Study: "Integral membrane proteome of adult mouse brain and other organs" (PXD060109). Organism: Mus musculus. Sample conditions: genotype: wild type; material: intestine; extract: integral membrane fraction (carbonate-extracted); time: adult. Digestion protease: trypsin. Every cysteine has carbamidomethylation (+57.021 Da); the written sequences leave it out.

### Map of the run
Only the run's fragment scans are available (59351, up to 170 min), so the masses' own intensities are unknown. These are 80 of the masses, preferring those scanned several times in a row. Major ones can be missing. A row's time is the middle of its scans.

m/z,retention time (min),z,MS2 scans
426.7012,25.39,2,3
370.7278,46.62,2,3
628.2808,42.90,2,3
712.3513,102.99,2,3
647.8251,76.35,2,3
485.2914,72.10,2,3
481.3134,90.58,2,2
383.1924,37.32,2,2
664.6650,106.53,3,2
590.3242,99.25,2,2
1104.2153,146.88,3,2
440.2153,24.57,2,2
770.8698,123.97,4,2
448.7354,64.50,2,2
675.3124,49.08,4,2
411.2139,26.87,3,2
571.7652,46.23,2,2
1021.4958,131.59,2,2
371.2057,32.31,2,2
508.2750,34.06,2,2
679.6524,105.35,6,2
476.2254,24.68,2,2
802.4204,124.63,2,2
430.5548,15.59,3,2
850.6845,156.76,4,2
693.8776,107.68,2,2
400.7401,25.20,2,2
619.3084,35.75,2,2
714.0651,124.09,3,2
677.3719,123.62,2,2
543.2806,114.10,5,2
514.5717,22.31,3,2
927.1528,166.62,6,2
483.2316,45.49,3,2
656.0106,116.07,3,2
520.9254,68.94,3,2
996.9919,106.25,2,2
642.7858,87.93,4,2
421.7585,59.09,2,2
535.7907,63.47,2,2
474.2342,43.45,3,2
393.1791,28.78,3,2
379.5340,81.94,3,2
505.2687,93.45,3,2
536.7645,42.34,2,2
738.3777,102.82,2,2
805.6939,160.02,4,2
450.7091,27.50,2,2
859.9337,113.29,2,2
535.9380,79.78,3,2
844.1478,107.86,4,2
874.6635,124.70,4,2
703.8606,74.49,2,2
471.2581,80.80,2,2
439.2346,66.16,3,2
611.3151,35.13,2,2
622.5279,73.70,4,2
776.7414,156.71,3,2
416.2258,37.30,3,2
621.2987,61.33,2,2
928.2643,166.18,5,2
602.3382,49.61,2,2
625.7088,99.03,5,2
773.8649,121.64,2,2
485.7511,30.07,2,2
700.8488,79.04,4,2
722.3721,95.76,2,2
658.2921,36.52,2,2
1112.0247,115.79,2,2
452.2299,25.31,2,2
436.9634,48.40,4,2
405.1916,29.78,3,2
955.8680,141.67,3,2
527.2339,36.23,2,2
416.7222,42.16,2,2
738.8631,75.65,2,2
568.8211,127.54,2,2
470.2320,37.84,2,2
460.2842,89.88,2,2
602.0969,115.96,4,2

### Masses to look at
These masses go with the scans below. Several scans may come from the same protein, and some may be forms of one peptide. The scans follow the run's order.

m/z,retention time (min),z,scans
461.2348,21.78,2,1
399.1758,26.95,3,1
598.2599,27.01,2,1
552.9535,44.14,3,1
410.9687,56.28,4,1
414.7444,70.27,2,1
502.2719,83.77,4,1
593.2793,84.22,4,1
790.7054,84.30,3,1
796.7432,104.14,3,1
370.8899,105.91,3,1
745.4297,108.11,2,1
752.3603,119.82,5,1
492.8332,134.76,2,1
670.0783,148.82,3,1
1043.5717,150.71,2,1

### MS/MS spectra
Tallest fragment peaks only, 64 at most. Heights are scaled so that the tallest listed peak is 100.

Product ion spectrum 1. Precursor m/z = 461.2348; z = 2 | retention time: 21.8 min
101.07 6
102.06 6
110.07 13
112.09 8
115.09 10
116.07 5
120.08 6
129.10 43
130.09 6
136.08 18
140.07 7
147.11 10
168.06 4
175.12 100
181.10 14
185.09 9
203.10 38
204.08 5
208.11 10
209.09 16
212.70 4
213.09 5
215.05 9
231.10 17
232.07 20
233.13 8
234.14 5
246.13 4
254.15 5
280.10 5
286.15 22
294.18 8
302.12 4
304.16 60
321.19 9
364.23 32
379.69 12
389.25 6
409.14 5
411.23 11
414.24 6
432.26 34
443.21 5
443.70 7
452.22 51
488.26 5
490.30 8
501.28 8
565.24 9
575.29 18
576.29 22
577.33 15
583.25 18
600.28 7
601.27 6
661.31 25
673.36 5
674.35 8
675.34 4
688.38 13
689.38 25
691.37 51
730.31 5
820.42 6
Peak labels: 175.12 y1 | 389.25 y3 | 490.30 y4 | 577.33 y5 | 691.37 y6 | 820.42 y7 | 231.10 b2 | 673.36 y6-H2O | 674.35 y6-NH3 | 213.09 b2-H2O | 203.10 a2 | 102.06 Imm-E | 112.09 Imm-R-NH3
Interpretation: TENSTLTR (very strong, 99%)

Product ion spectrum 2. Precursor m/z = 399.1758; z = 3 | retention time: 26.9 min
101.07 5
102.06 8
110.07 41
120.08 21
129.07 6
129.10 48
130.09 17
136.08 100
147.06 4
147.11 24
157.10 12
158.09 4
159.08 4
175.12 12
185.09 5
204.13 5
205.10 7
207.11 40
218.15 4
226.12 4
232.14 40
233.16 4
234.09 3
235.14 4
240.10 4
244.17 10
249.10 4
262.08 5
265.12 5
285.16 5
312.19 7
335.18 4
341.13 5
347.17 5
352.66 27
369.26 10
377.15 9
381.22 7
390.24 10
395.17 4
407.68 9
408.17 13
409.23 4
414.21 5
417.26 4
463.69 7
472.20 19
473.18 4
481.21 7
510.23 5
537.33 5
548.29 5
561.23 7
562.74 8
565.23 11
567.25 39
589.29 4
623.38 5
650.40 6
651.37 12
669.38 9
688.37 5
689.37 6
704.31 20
Peak labels: 175.12 y1 | 232.14 y2 | 347.17 y3 | 510.23 y4 | 567.25 y5 | 704.31 y6 | 352.66 y6^2+ | 481.21 y8^2+ | 562.74 y9^2+ | 158.09 y1-NH3 | 407.68 y7-H2O^2+ | 408.17 y7-NH3^2+ | 472.20 y8-H2O^2+ | 207.11 a2 | 395.17 internal-EQH | 101.07 Imm-Q | 102.06 Imm-E | 110.07 Imm-H | 136.08 Imm-Y
Interpretation: AYEQHGYDGR (very strong, 99%)

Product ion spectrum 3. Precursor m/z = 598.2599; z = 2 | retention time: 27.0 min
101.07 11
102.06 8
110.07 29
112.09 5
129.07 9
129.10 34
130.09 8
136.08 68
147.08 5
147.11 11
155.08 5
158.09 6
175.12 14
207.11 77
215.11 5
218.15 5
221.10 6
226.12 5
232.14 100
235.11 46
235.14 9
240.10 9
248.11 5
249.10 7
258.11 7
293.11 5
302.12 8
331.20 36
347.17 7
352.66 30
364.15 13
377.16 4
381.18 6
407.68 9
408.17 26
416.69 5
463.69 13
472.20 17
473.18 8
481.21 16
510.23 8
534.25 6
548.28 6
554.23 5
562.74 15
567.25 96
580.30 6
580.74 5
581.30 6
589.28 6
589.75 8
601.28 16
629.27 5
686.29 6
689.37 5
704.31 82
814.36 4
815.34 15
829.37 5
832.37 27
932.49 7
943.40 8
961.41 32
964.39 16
Same neutral mass as scan 2, in a different charge state and at about the same time. Shared peaks include that scan's y2, y3, y4, y5, y6, y6^2+, y8^2+ and y9^2+.
Peak labels: 175.12 y1 | 232.14 y2 | 347.17 y3 | 510.23 y4 | 567.25 y5 | 704.31 y6 | 352.66 y6^2+ | 832.37 y7 | 416.69 y7^2+ | 961.41 y8 | 481.21 y8^2+ | 562.74 y9^2+ | 235.11 b2 | 364.15 b3 | 629.27 b5 | 686.29 b6 | 964.39 b8 | 158.09 y1-NH3 | 215.11 y2-NH3 | 814.36 y7-H2O | 815.34 y7-NH3 | 407.68 y7-H2O^2+ | 408.17 y7-NH3^2+ | 943.40 y8-H2O | 472.20 y8-H2O^2+ | 554.23 y9-NH3^2+ | 207.11 a2 | 601.28 a5 | 589.75 prec-NH3^2+ | 240.10 internal-EQ-H2O | 258.11 internal-EQ | 293.11 internal-YE | 473.18 internal-HGYD | 101.07 Imm-Q | 102.06 Imm-E | 110.07 Imm-H | 112.09 Imm-R-NH3 | 136.08 Imm-Y
Interpretation: AYEQHGYDGR (very strong, 99%)

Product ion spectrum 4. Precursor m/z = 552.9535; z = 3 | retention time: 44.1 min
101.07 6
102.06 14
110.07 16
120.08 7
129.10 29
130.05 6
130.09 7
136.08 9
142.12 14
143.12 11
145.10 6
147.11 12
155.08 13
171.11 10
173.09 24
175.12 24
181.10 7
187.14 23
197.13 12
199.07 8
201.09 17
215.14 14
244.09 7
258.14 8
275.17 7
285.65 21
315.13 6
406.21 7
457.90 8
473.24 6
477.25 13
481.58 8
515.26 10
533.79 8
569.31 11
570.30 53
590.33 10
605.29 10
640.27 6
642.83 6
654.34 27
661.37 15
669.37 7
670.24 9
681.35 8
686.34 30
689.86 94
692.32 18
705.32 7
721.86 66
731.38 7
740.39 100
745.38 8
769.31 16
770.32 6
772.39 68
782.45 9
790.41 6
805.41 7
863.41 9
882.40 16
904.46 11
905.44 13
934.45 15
Peak labels: 175.12 y1 | 533.79 y8^2+ | 569.31 y9^2+ | 642.83 y10^2+ | 686.34 y11^2+ | 457.90 y11^3+ | 721.86 y12^2+ | 481.58 y12^3+ | 772.39 y13^2+ | 515.26 y13^3+ | 215.14 b2 | 654.34 y11-CH4SO^2+ | 689.86 y12-CH4SO^2+ | 740.39 y13-CH4SO^2+ | 197.13 b2-H2O | 187.14 a2 | 102.06 Imm-E | 110.07 Imm-H
Interpretation: ITASM(ox)AHNREELLR (very strong, 99%)

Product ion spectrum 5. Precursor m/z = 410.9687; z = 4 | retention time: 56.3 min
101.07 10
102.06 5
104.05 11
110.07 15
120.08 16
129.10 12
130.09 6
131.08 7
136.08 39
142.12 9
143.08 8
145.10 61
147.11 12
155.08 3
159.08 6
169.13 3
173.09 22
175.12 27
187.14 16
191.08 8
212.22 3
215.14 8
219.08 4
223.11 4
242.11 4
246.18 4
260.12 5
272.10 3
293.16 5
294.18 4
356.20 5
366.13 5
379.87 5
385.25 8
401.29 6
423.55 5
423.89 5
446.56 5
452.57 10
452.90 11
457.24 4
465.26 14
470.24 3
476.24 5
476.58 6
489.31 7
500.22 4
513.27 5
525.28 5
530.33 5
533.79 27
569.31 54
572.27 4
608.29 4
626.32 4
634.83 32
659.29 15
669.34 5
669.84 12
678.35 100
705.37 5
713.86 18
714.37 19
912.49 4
Compared with scan 4, this peptide measures about 15.99 Da lighter. Recurring here: scan 4's b2, y1, y8^2+ and y9^2+. Shifted by that mass, divided by the ion's charge: that scan's y10^2+ to 634.83, y11^2+ to 678.35, y11^3+ to 452.57, y12^2+ to 713.86, y12^3+ to 476.24.
Peak labels: 175.12 y1 | 401.29 y3 | 530.33 y4 | 465.26 y7^2+ | 533.79 y8^2+ | 356.20 y8^3+ | 569.31 y9^2+ | 379.87 y9^3+ | 634.83 y10^2+ | 423.55 y10^3+ | 678.35 y11^2+ | 452.57 y11^3+ | 713.86 y12^2+ | 476.24 y12^3+ | 215.14 b2 | 912.49 y7-NH3 | 525.28 y8-NH3^2+ | 626.32 y10-NH3^2+ | 669.34 y11-H2O^2+ | 669.84 y11-NH3^2+ | 187.14 a2 | 131.08 internal-AS-CO | 145.10 internal-TA-CO | 155.08 internal-TA-H2O | 159.08 internal-AS | 173.09 internal-TA | 191.08 internal-SM-CO | 219.08 internal-SM | 242.11 internal-TAS-H2O | 260.12 internal-TAS | 102.06 Imm-E | 104.05 Imm-M | 110.07 Imm-H | 423.89 y10^3+ iso1 | 452.90 y11^3+ iso1 | 476.58 y12^3+ iso1 | 714.37 y12^2+ iso1
Interpretation: ITASMAHNREELLR (very strong, 99%)

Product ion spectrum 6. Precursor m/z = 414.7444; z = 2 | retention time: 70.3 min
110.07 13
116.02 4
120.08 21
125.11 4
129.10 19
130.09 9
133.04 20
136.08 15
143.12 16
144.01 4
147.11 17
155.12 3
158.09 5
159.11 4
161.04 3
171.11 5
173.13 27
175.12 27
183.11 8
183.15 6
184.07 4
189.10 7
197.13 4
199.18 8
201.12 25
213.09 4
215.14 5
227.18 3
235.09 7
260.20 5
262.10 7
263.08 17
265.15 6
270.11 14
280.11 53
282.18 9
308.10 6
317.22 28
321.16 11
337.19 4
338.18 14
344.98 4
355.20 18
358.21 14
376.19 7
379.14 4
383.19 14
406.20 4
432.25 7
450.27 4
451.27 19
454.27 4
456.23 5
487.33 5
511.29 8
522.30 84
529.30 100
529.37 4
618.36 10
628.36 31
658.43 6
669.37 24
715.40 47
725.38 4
Peak labels: 147.11 y1 | 260.20 y2 | 317.22 y3 | 432.25 y4 | 529.30 y5 | 265.15 y5^2+ | 628.36 y6 | 715.40 y7 | 201.12 b2 | 129.10 y1-H2O | 130.09 y1-NH3 | 511.29 y5-H2O | 183.11 b2-H2O | 282.18 b3-H2O | 173.13 a2 | 270.11 internal-PDG | 383.19 internal-PDGL
Interpretation: LSVPDGLK (very strong, 99%)

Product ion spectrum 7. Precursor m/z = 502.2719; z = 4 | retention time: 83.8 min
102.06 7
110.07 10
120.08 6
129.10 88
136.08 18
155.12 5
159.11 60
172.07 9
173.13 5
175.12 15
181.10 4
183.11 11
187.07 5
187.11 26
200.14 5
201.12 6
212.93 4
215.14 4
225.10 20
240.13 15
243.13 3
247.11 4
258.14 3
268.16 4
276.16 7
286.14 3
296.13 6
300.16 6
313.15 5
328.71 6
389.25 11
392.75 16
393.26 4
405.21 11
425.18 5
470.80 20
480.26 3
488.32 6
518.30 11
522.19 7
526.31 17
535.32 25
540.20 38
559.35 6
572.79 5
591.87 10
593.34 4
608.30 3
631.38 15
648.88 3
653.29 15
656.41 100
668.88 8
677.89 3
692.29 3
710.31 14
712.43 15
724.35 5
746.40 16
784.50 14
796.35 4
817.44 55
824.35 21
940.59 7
Peak labels: 175.12 y1 | 276.16 y2 | 389.25 y3 | 488.32 y4 | 559.35 y5 | 656.41 y6 | 328.71 y6^2+ | 784.50 y7 | 392.75 y7^2+ | 940.59 y9 | 470.80 y9^2+ | 535.32 y10^2+ | 591.87 y11^2+ | 648.88 y12^2+ | 225.10 b2 | 296.13 b3 | 425.18 b4 | 540.20 b5 | 653.29 b6 | 710.31 b7 | 824.35 b8 | 526.31 y10-H2O^2+ | 668.88 y13-NH3^2+ | 522.19 b5-H2O | 172.07 internal-GN | 187.07 internal-EG | 215.14 internal-LT | 243.13 internal-LE | 268.16 internal-PAV | 286.14 internal-DLG | 300.16 internal-LEG | 102.06 Imm-E | 110.07 Imm-H
Interpretation: SHAEDLGNLEGVKPAVLTR (very strong, 99%)

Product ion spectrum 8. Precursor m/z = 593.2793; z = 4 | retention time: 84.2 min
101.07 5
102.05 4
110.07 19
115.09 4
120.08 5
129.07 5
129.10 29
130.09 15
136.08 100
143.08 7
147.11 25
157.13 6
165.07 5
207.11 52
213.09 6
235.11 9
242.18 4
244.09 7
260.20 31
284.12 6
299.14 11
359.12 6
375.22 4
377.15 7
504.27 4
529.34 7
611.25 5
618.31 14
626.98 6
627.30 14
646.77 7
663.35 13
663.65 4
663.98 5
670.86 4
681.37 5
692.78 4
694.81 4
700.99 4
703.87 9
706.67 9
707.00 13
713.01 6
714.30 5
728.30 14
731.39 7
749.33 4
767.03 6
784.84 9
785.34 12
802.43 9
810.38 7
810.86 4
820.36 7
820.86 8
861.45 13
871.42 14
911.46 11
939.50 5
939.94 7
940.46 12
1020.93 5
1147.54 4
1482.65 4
Peak labels: 147.11 y1 | 260.20 y2 | 375.22 y3 | 504.27 y4 | 618.31 y5 | 731.39 y6 | 802.43 y7 | 703.87 y12^2+ | 871.42 y15^2+ | 939.94 y16^2+ | 626.98 y16^3+ | 767.03 y19^3+ | 235.11 b2 | 646.77 b11^2+ | 728.30 b12^2+ | 784.84 b13^2+ | 820.36 b14^2+ | 129.10 y1-H2O | 130.09 y1-NH3 | 242.18 y2-H2O | 611.25 b5-H2O | 207.11 a2 | 244.09 internal-NE | 359.12 internal-NED | 101.07 Imm-Q | 102.05 Imm-E | 110.07 Imm-H | 136.08 Imm-Y | 627.30 y16^3+ iso1 | 785.34 b13^2+ iso1 | 820.86 b14^2+ iso1
Interpretation: AYEQHGYDGRDYIALNEDLK (very strong, 99%)

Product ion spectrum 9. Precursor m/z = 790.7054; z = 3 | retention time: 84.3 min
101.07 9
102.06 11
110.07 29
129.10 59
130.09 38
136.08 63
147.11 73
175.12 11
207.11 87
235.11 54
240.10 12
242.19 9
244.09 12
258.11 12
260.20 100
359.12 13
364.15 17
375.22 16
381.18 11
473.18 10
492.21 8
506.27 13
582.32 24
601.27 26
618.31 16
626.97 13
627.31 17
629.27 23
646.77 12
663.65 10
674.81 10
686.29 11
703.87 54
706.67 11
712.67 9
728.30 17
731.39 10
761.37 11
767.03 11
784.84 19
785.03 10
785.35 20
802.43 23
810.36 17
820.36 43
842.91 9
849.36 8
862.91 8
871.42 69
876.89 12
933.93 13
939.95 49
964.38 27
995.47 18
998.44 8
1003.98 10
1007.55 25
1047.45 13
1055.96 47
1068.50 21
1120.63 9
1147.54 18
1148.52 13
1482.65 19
The same neutral mass as scan 8, at another charge and at about the same time. Recurring here: that scan's y3, y5, y6, y7, y12^2+, y15^2+, y16^2+ and y19^3+.
Peak labels: 147.11 y1 | 260.20 y2 | 375.22 y3 | 618.31 y5 | 731.39 y6 | 802.43 y7 | 703.87 y12^2+ | 761.37 y13^2+ | 842.91 y14^2+ | 871.42 y15^2+ | 939.95 y16^2+ | 1003.98 y17^2+ | 1068.50 y18^2+ | 712.67 y18^3+ | 767.03 y19^3+ | 235.11 b2 | 364.15 b3 | 492.21 b4 | 629.27 b5 | 686.29 b6 | 849.36 b7 | 964.38 b8 | 646.77 b11^2+ | 728.30 b12^2+ | 784.84 b13^2+ | 820.36 b14^2+ | 876.89 b15^2+ | 933.93 b16^2+ | 998.44 b17^2+ | 1055.96 b18^2+ | 129.10 y1-H2O | 130.09 y1-NH3 | 242.19 y2-H2O | 601.27 y5-NH3 | 862.91 y15-NH3^2+ | 995.47 y17-NH3^2+ | 1047.45 b18-NH3^2+ | 207.11 a2 | 785.03 prec-NH3^3+ | 240.10 internal-EQ-H2O | 244.09 internal-NE | 258.11 internal-EQ | 359.12 internal-NED | 473.18 internal-HGYD | 101.07 Imm-Q | 102.06 Imm-E | 110.07 Imm-H | 136.08 Imm-Y | 785.35 b13^2+ iso1
Interpretation: AYEQHGYDGRDYIALNEDLK (very strong, 99%)

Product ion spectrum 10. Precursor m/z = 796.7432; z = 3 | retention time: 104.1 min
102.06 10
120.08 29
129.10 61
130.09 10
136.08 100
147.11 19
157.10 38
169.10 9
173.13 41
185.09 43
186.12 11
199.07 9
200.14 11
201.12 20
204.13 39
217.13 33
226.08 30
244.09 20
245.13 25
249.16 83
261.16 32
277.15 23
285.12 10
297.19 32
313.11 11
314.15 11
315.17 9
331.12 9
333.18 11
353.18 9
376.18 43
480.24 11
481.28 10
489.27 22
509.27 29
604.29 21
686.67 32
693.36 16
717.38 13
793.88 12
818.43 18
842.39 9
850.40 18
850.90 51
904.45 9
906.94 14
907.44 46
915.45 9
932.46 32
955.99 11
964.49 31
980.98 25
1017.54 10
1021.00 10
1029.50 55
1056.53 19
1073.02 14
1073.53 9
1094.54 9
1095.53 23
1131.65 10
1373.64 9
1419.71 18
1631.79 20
Peak labels: 147.11 y1 | 204.13 y2 | 261.16 y3 | 376.18 y4 | 489.27 y5 | 604.29 y6 | 717.38 y7 | 818.43 y8 | 932.46 y9 | 1095.53 y10 | 1419.71 y13 | 1631.79 y15 | 964.49 y18^2+ | 1056.53 y20^2+ | 277.15 b2 | 129.10 y1-H2O | 130.09 y1-NH3 | 186.12 y2-H2O | 915.45 y9-NH3 | 955.99 y18-NH3^2+ | 249.16 a2 | 157.10 internal-PS-CO | 169.10 internal-PA | 185.09 internal-PS | 200.14 internal-AK | 297.19 internal-PAK | 353.18 internal-PSPA | 481.28 internal-PSPAK | 509.27 internal-PAKPD | 136.08 Imm-Y
Interpretation: YLPSPAKPDPNLYNTLDLN(deam)GGK (very strong, 99%)

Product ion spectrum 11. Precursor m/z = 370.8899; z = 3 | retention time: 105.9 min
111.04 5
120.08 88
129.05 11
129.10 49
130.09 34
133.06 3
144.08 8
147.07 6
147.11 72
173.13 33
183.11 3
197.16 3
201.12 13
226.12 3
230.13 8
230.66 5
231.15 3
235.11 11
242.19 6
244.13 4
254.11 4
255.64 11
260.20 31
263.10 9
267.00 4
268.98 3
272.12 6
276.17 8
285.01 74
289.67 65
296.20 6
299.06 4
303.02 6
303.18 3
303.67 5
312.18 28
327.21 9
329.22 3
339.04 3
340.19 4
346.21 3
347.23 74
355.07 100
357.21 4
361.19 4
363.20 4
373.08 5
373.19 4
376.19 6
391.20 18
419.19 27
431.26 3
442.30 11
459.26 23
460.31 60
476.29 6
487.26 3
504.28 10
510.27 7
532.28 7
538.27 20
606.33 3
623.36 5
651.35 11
Peak labels: 147.11 y1 | 260.20 y2 | 347.23 y3 | 460.31 y4 | 230.66 y4^2+ | 276.17 b2 | 391.20 b3 | 538.27 b4 | 651.35 b5 | 129.10 y1-H2O | 130.09 y1-NH3 | 242.19 y2-H2O | 329.22 y3-H2O | 442.30 y4-H2O | 373.19 b3-H2O | 363.20 a3 | 510.27 a4 | 623.36 a5 | 173.13 internal-LS-CO | 183.11 internal-LS-H2O | 201.12 internal-LS | 235.11 internal-DF-CO | 244.13 internal-KD | 263.10 internal-DF | 376.19 internal-DFL | 504.28 internal-KDFL | 120.08 Imm-F
Interpretation: FKDFLLSLK (very strong, 99%)

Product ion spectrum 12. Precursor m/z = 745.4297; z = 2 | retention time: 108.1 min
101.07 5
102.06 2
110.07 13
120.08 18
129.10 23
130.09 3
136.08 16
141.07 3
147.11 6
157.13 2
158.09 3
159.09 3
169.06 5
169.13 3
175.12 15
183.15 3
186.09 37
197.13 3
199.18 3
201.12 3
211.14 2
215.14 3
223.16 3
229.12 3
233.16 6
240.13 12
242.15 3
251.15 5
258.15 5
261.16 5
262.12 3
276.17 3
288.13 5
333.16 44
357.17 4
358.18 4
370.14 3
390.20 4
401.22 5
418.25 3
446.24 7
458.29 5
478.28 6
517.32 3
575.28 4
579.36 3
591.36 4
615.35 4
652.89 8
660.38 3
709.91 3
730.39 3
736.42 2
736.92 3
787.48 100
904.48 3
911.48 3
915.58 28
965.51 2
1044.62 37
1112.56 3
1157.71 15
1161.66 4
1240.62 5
Peak labels: 175.12 y1 | 478.28 y4 | 591.36 y5 | 787.48 y7 | 915.58 y8 | 458.29 y8^2+ | 1044.62 y9 | 1157.71 y10 | 579.36 y10^2+ | 652.89 y11^2+ | 709.91 y12^2+ | 186.09 b2 | 333.16 b3 | 446.24 b4 | 575.28 b5 | 169.06 b2-NH3 | 158.09 a2 | 418.25 a4 | 736.42 prec-H2O^2+ | 736.92 prec-NH3^2+ | 169.13 internal-PV-CO | 197.13 internal-PV | 233.16 internal-FL-CO | 240.13 internal-EK-H2O | 258.15 internal-EK | 261.16 internal-FL | 262.12 internal-NF | 390.20 internal-FLE | 102.06 Imm-E | 120.08 Imm-F
Interpretation: ANFLEKPVLGFVR (very strong, 99%)

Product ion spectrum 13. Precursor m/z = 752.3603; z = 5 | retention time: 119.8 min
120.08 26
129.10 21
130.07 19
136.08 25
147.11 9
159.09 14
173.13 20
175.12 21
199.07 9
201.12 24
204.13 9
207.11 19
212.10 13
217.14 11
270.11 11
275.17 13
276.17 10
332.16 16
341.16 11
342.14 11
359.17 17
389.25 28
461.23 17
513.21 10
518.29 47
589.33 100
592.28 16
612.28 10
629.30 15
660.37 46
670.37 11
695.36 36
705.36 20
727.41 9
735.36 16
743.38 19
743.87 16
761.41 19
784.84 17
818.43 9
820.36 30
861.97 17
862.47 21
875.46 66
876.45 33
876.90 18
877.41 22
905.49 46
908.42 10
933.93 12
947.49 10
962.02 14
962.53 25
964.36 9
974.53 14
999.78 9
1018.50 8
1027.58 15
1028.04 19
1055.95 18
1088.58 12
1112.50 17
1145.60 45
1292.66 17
Relative to scan 9, the neutral mass is about 1387.67 Da heavier. Shared peaks include that scan's b8, b13^2+, b14^2+, b15^2+, b16^2+ and b18^2+.
Peak labels: 175.12 y1 | 276.17 y2 | 389.25 y3 | 518.29 y4 | 589.33 y5 | 660.37 y6 | 761.41 y7 | 876.45 y8 | 947.49 y9 | 1018.50 y10 | 964.36 b8 | 784.84 b13^2+ | 820.36 b14^2+ | 876.90 b15^2+ | 933.93 b16^2+ | 1055.95 b18^2+ | 1112.50 b19^2+ | 999.78 b26^3+ | 207.11 a2 | 341.16 internal-WTA-H2O | 359.17 internal-WTA | 136.08 Imm-Y | 159.09 Imm-W
Interpretation: AYEQHGYDGRDYIALNEDLKTWTAADTAAEITR (very strong, 99%)

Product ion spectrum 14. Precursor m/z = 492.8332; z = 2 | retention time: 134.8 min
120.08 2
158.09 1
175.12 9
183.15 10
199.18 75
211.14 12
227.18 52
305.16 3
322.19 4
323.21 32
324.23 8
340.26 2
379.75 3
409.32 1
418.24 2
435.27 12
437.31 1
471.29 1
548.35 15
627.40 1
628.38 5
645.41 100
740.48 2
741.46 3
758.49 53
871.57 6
Peak labels: 175.12 y1 | 322.19 y2 | 435.27 y3 | 548.35 y4 | 645.41 y5 | 323.21 y5^2+ | 758.49 y6 | 379.75 y6^2+ | 871.57 y7 | 227.18 b2 | 340.26 b3 | 437.31 b4 | 158.09 y1-NH3 | 305.16 y2-NH3 | 418.24 y3-NH3 | 628.38 y5-NH3 | 741.46 y6-NH3 | 199.18 a2 | 409.32 a4 | 183.15 internal-LP-CO | 211.14 internal-LP | 324.23 internal-ILP | 471.29 internal-PLIF | 120.08 Imm-F
Interpretation: LILPLIFR (very strong, 99%)

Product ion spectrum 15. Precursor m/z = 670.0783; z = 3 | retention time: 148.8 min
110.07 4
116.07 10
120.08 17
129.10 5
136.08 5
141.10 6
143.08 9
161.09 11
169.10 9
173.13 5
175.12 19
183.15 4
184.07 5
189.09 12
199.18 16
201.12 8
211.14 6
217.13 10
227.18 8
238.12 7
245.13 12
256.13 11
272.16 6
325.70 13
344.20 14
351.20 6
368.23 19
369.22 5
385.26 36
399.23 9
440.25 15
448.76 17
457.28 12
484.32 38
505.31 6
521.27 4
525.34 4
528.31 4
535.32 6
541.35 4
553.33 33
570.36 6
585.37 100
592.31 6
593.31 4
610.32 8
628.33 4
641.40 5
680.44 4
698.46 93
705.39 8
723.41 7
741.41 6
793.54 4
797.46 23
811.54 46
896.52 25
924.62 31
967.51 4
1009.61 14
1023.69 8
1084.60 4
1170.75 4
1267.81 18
Peak labels: 175.12 y1 | 385.26 y3 | 484.32 y4 | 585.37 y5 | 698.46 y6 | 811.54 y7 | 924.62 y8 | 1023.69 y9 | 1170.75 y10 | 1267.81 y11 | 189.09 b2 | 628.33 b7 | 741.41 b8 | 1084.60 b11 | 368.23 y3-NH3 | 680.44 y6-H2O | 610.32 b7-H2O | 723.41 b8-H2O | 161.09 a2 | 141.10 internal-PA-CO | 169.10 internal-PA | 173.13 internal-SL-CO | 183.15 internal-LP-CO | 199.18 internal-LI-CO | 201.12 internal-SL | 211.14 internal-LP | 217.13 internal-PF-CO | 227.18 internal-LI | 238.12 internal-PAS-H2O | 245.13 internal-PF | 256.13 internal-PAS | 272.16 internal-ASL | 344.20 internal-PFV | 369.22 internal-PASL | 440.25 internal-PASLA | 457.28 internal-LPFV | 553.33 internal-PASLAL | 570.36 internal-PFVLI | 120.08 Imm-F
Interpretation: STPASLALPFVLILTVPLR (very strong, 99%)

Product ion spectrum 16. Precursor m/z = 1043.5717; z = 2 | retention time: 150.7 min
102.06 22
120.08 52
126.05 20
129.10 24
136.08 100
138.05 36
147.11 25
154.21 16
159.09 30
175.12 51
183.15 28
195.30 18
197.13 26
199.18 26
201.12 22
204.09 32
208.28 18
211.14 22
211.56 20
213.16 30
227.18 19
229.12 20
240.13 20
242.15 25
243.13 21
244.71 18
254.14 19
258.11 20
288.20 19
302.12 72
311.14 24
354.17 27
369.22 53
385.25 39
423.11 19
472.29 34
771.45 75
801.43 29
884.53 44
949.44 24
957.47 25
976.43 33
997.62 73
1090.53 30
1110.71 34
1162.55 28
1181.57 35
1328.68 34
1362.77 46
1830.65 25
Peak labels: 175.12 y1 | 288.20 y2 | 385.25 y3 | 472.29 y4 | 771.45 y6 | 884.53 y7 | 997.62 y8 | 1110.71 y9 | 1362.77 y11 | 354.17 b3 | 976.43 b8 | 197.13 a2 | 102.06 Imm-E | 159.09 Imm-W
Interpretation: (pyro)-QLEEQLDHLLLWLSPIR (very strong, 99%)

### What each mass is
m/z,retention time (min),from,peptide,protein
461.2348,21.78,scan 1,TENSTLTR,Ktn1
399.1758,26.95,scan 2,AYEQHGYDGR,a variant or close relative of H2-T3
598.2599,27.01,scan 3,AYEQHGYDGR,a variant or close relative of H2-T3
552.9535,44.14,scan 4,ITASM(ox)AHNREELLR,Slc4a1
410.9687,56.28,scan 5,ITASMAHNREELLR,Slc4a1
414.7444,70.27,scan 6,LSVPDGLK,Slc4a1
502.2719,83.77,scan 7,SHAEDLGNLEGVKPAVLTR,Slc4a1
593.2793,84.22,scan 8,AYEQHGYDGRDYIALNEDLK,a variant or close relative of H2-T3
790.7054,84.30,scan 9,AYEQHGYDGRDYIALNEDLK,a variant or close relative of H2-T3
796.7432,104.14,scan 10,YLPSPAKPDPNLYNTLDLN(deam)GGK,Slc4a1
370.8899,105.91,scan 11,FKDFLLSLK,Ktn1
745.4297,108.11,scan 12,ANFLEKPVLGFVR,Slc4a1
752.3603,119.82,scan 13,AYEQHGYDGRDYIALNEDLKTWTAADTAAEITR,a variant or close relative of H2-T3
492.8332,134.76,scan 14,LILPLIFR,Slc4a1
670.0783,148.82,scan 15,STPASLALPFVLILTVPLR,Slc4a1
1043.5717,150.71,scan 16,(pyro)-QLEEQLDHLLLWLSPIR,Dmd

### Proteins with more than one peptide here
- Scans 1 and 11: 2 peptides of Kinectin (Ktn1, Q61595). These scans cover residues 287-295 and 773-780 of its 1327 residues.
- Scans 2, 3, 8, 9 and 13: 3 peptides of H-2 class I histocompatibility antigen, TLA(B) alpha chain (H2-T3, P14432) or of its close relatives.
- Scans 4, 5, 6, 7, 10, 12, 14 and 15: 7 peptides of Band 3 anion transport protein (Slc4a1, P04919). These scans cover residues 176-194, 247-259, 309-322, 360-381, 650-657, 870-888 and 890-897 of its 929 residues.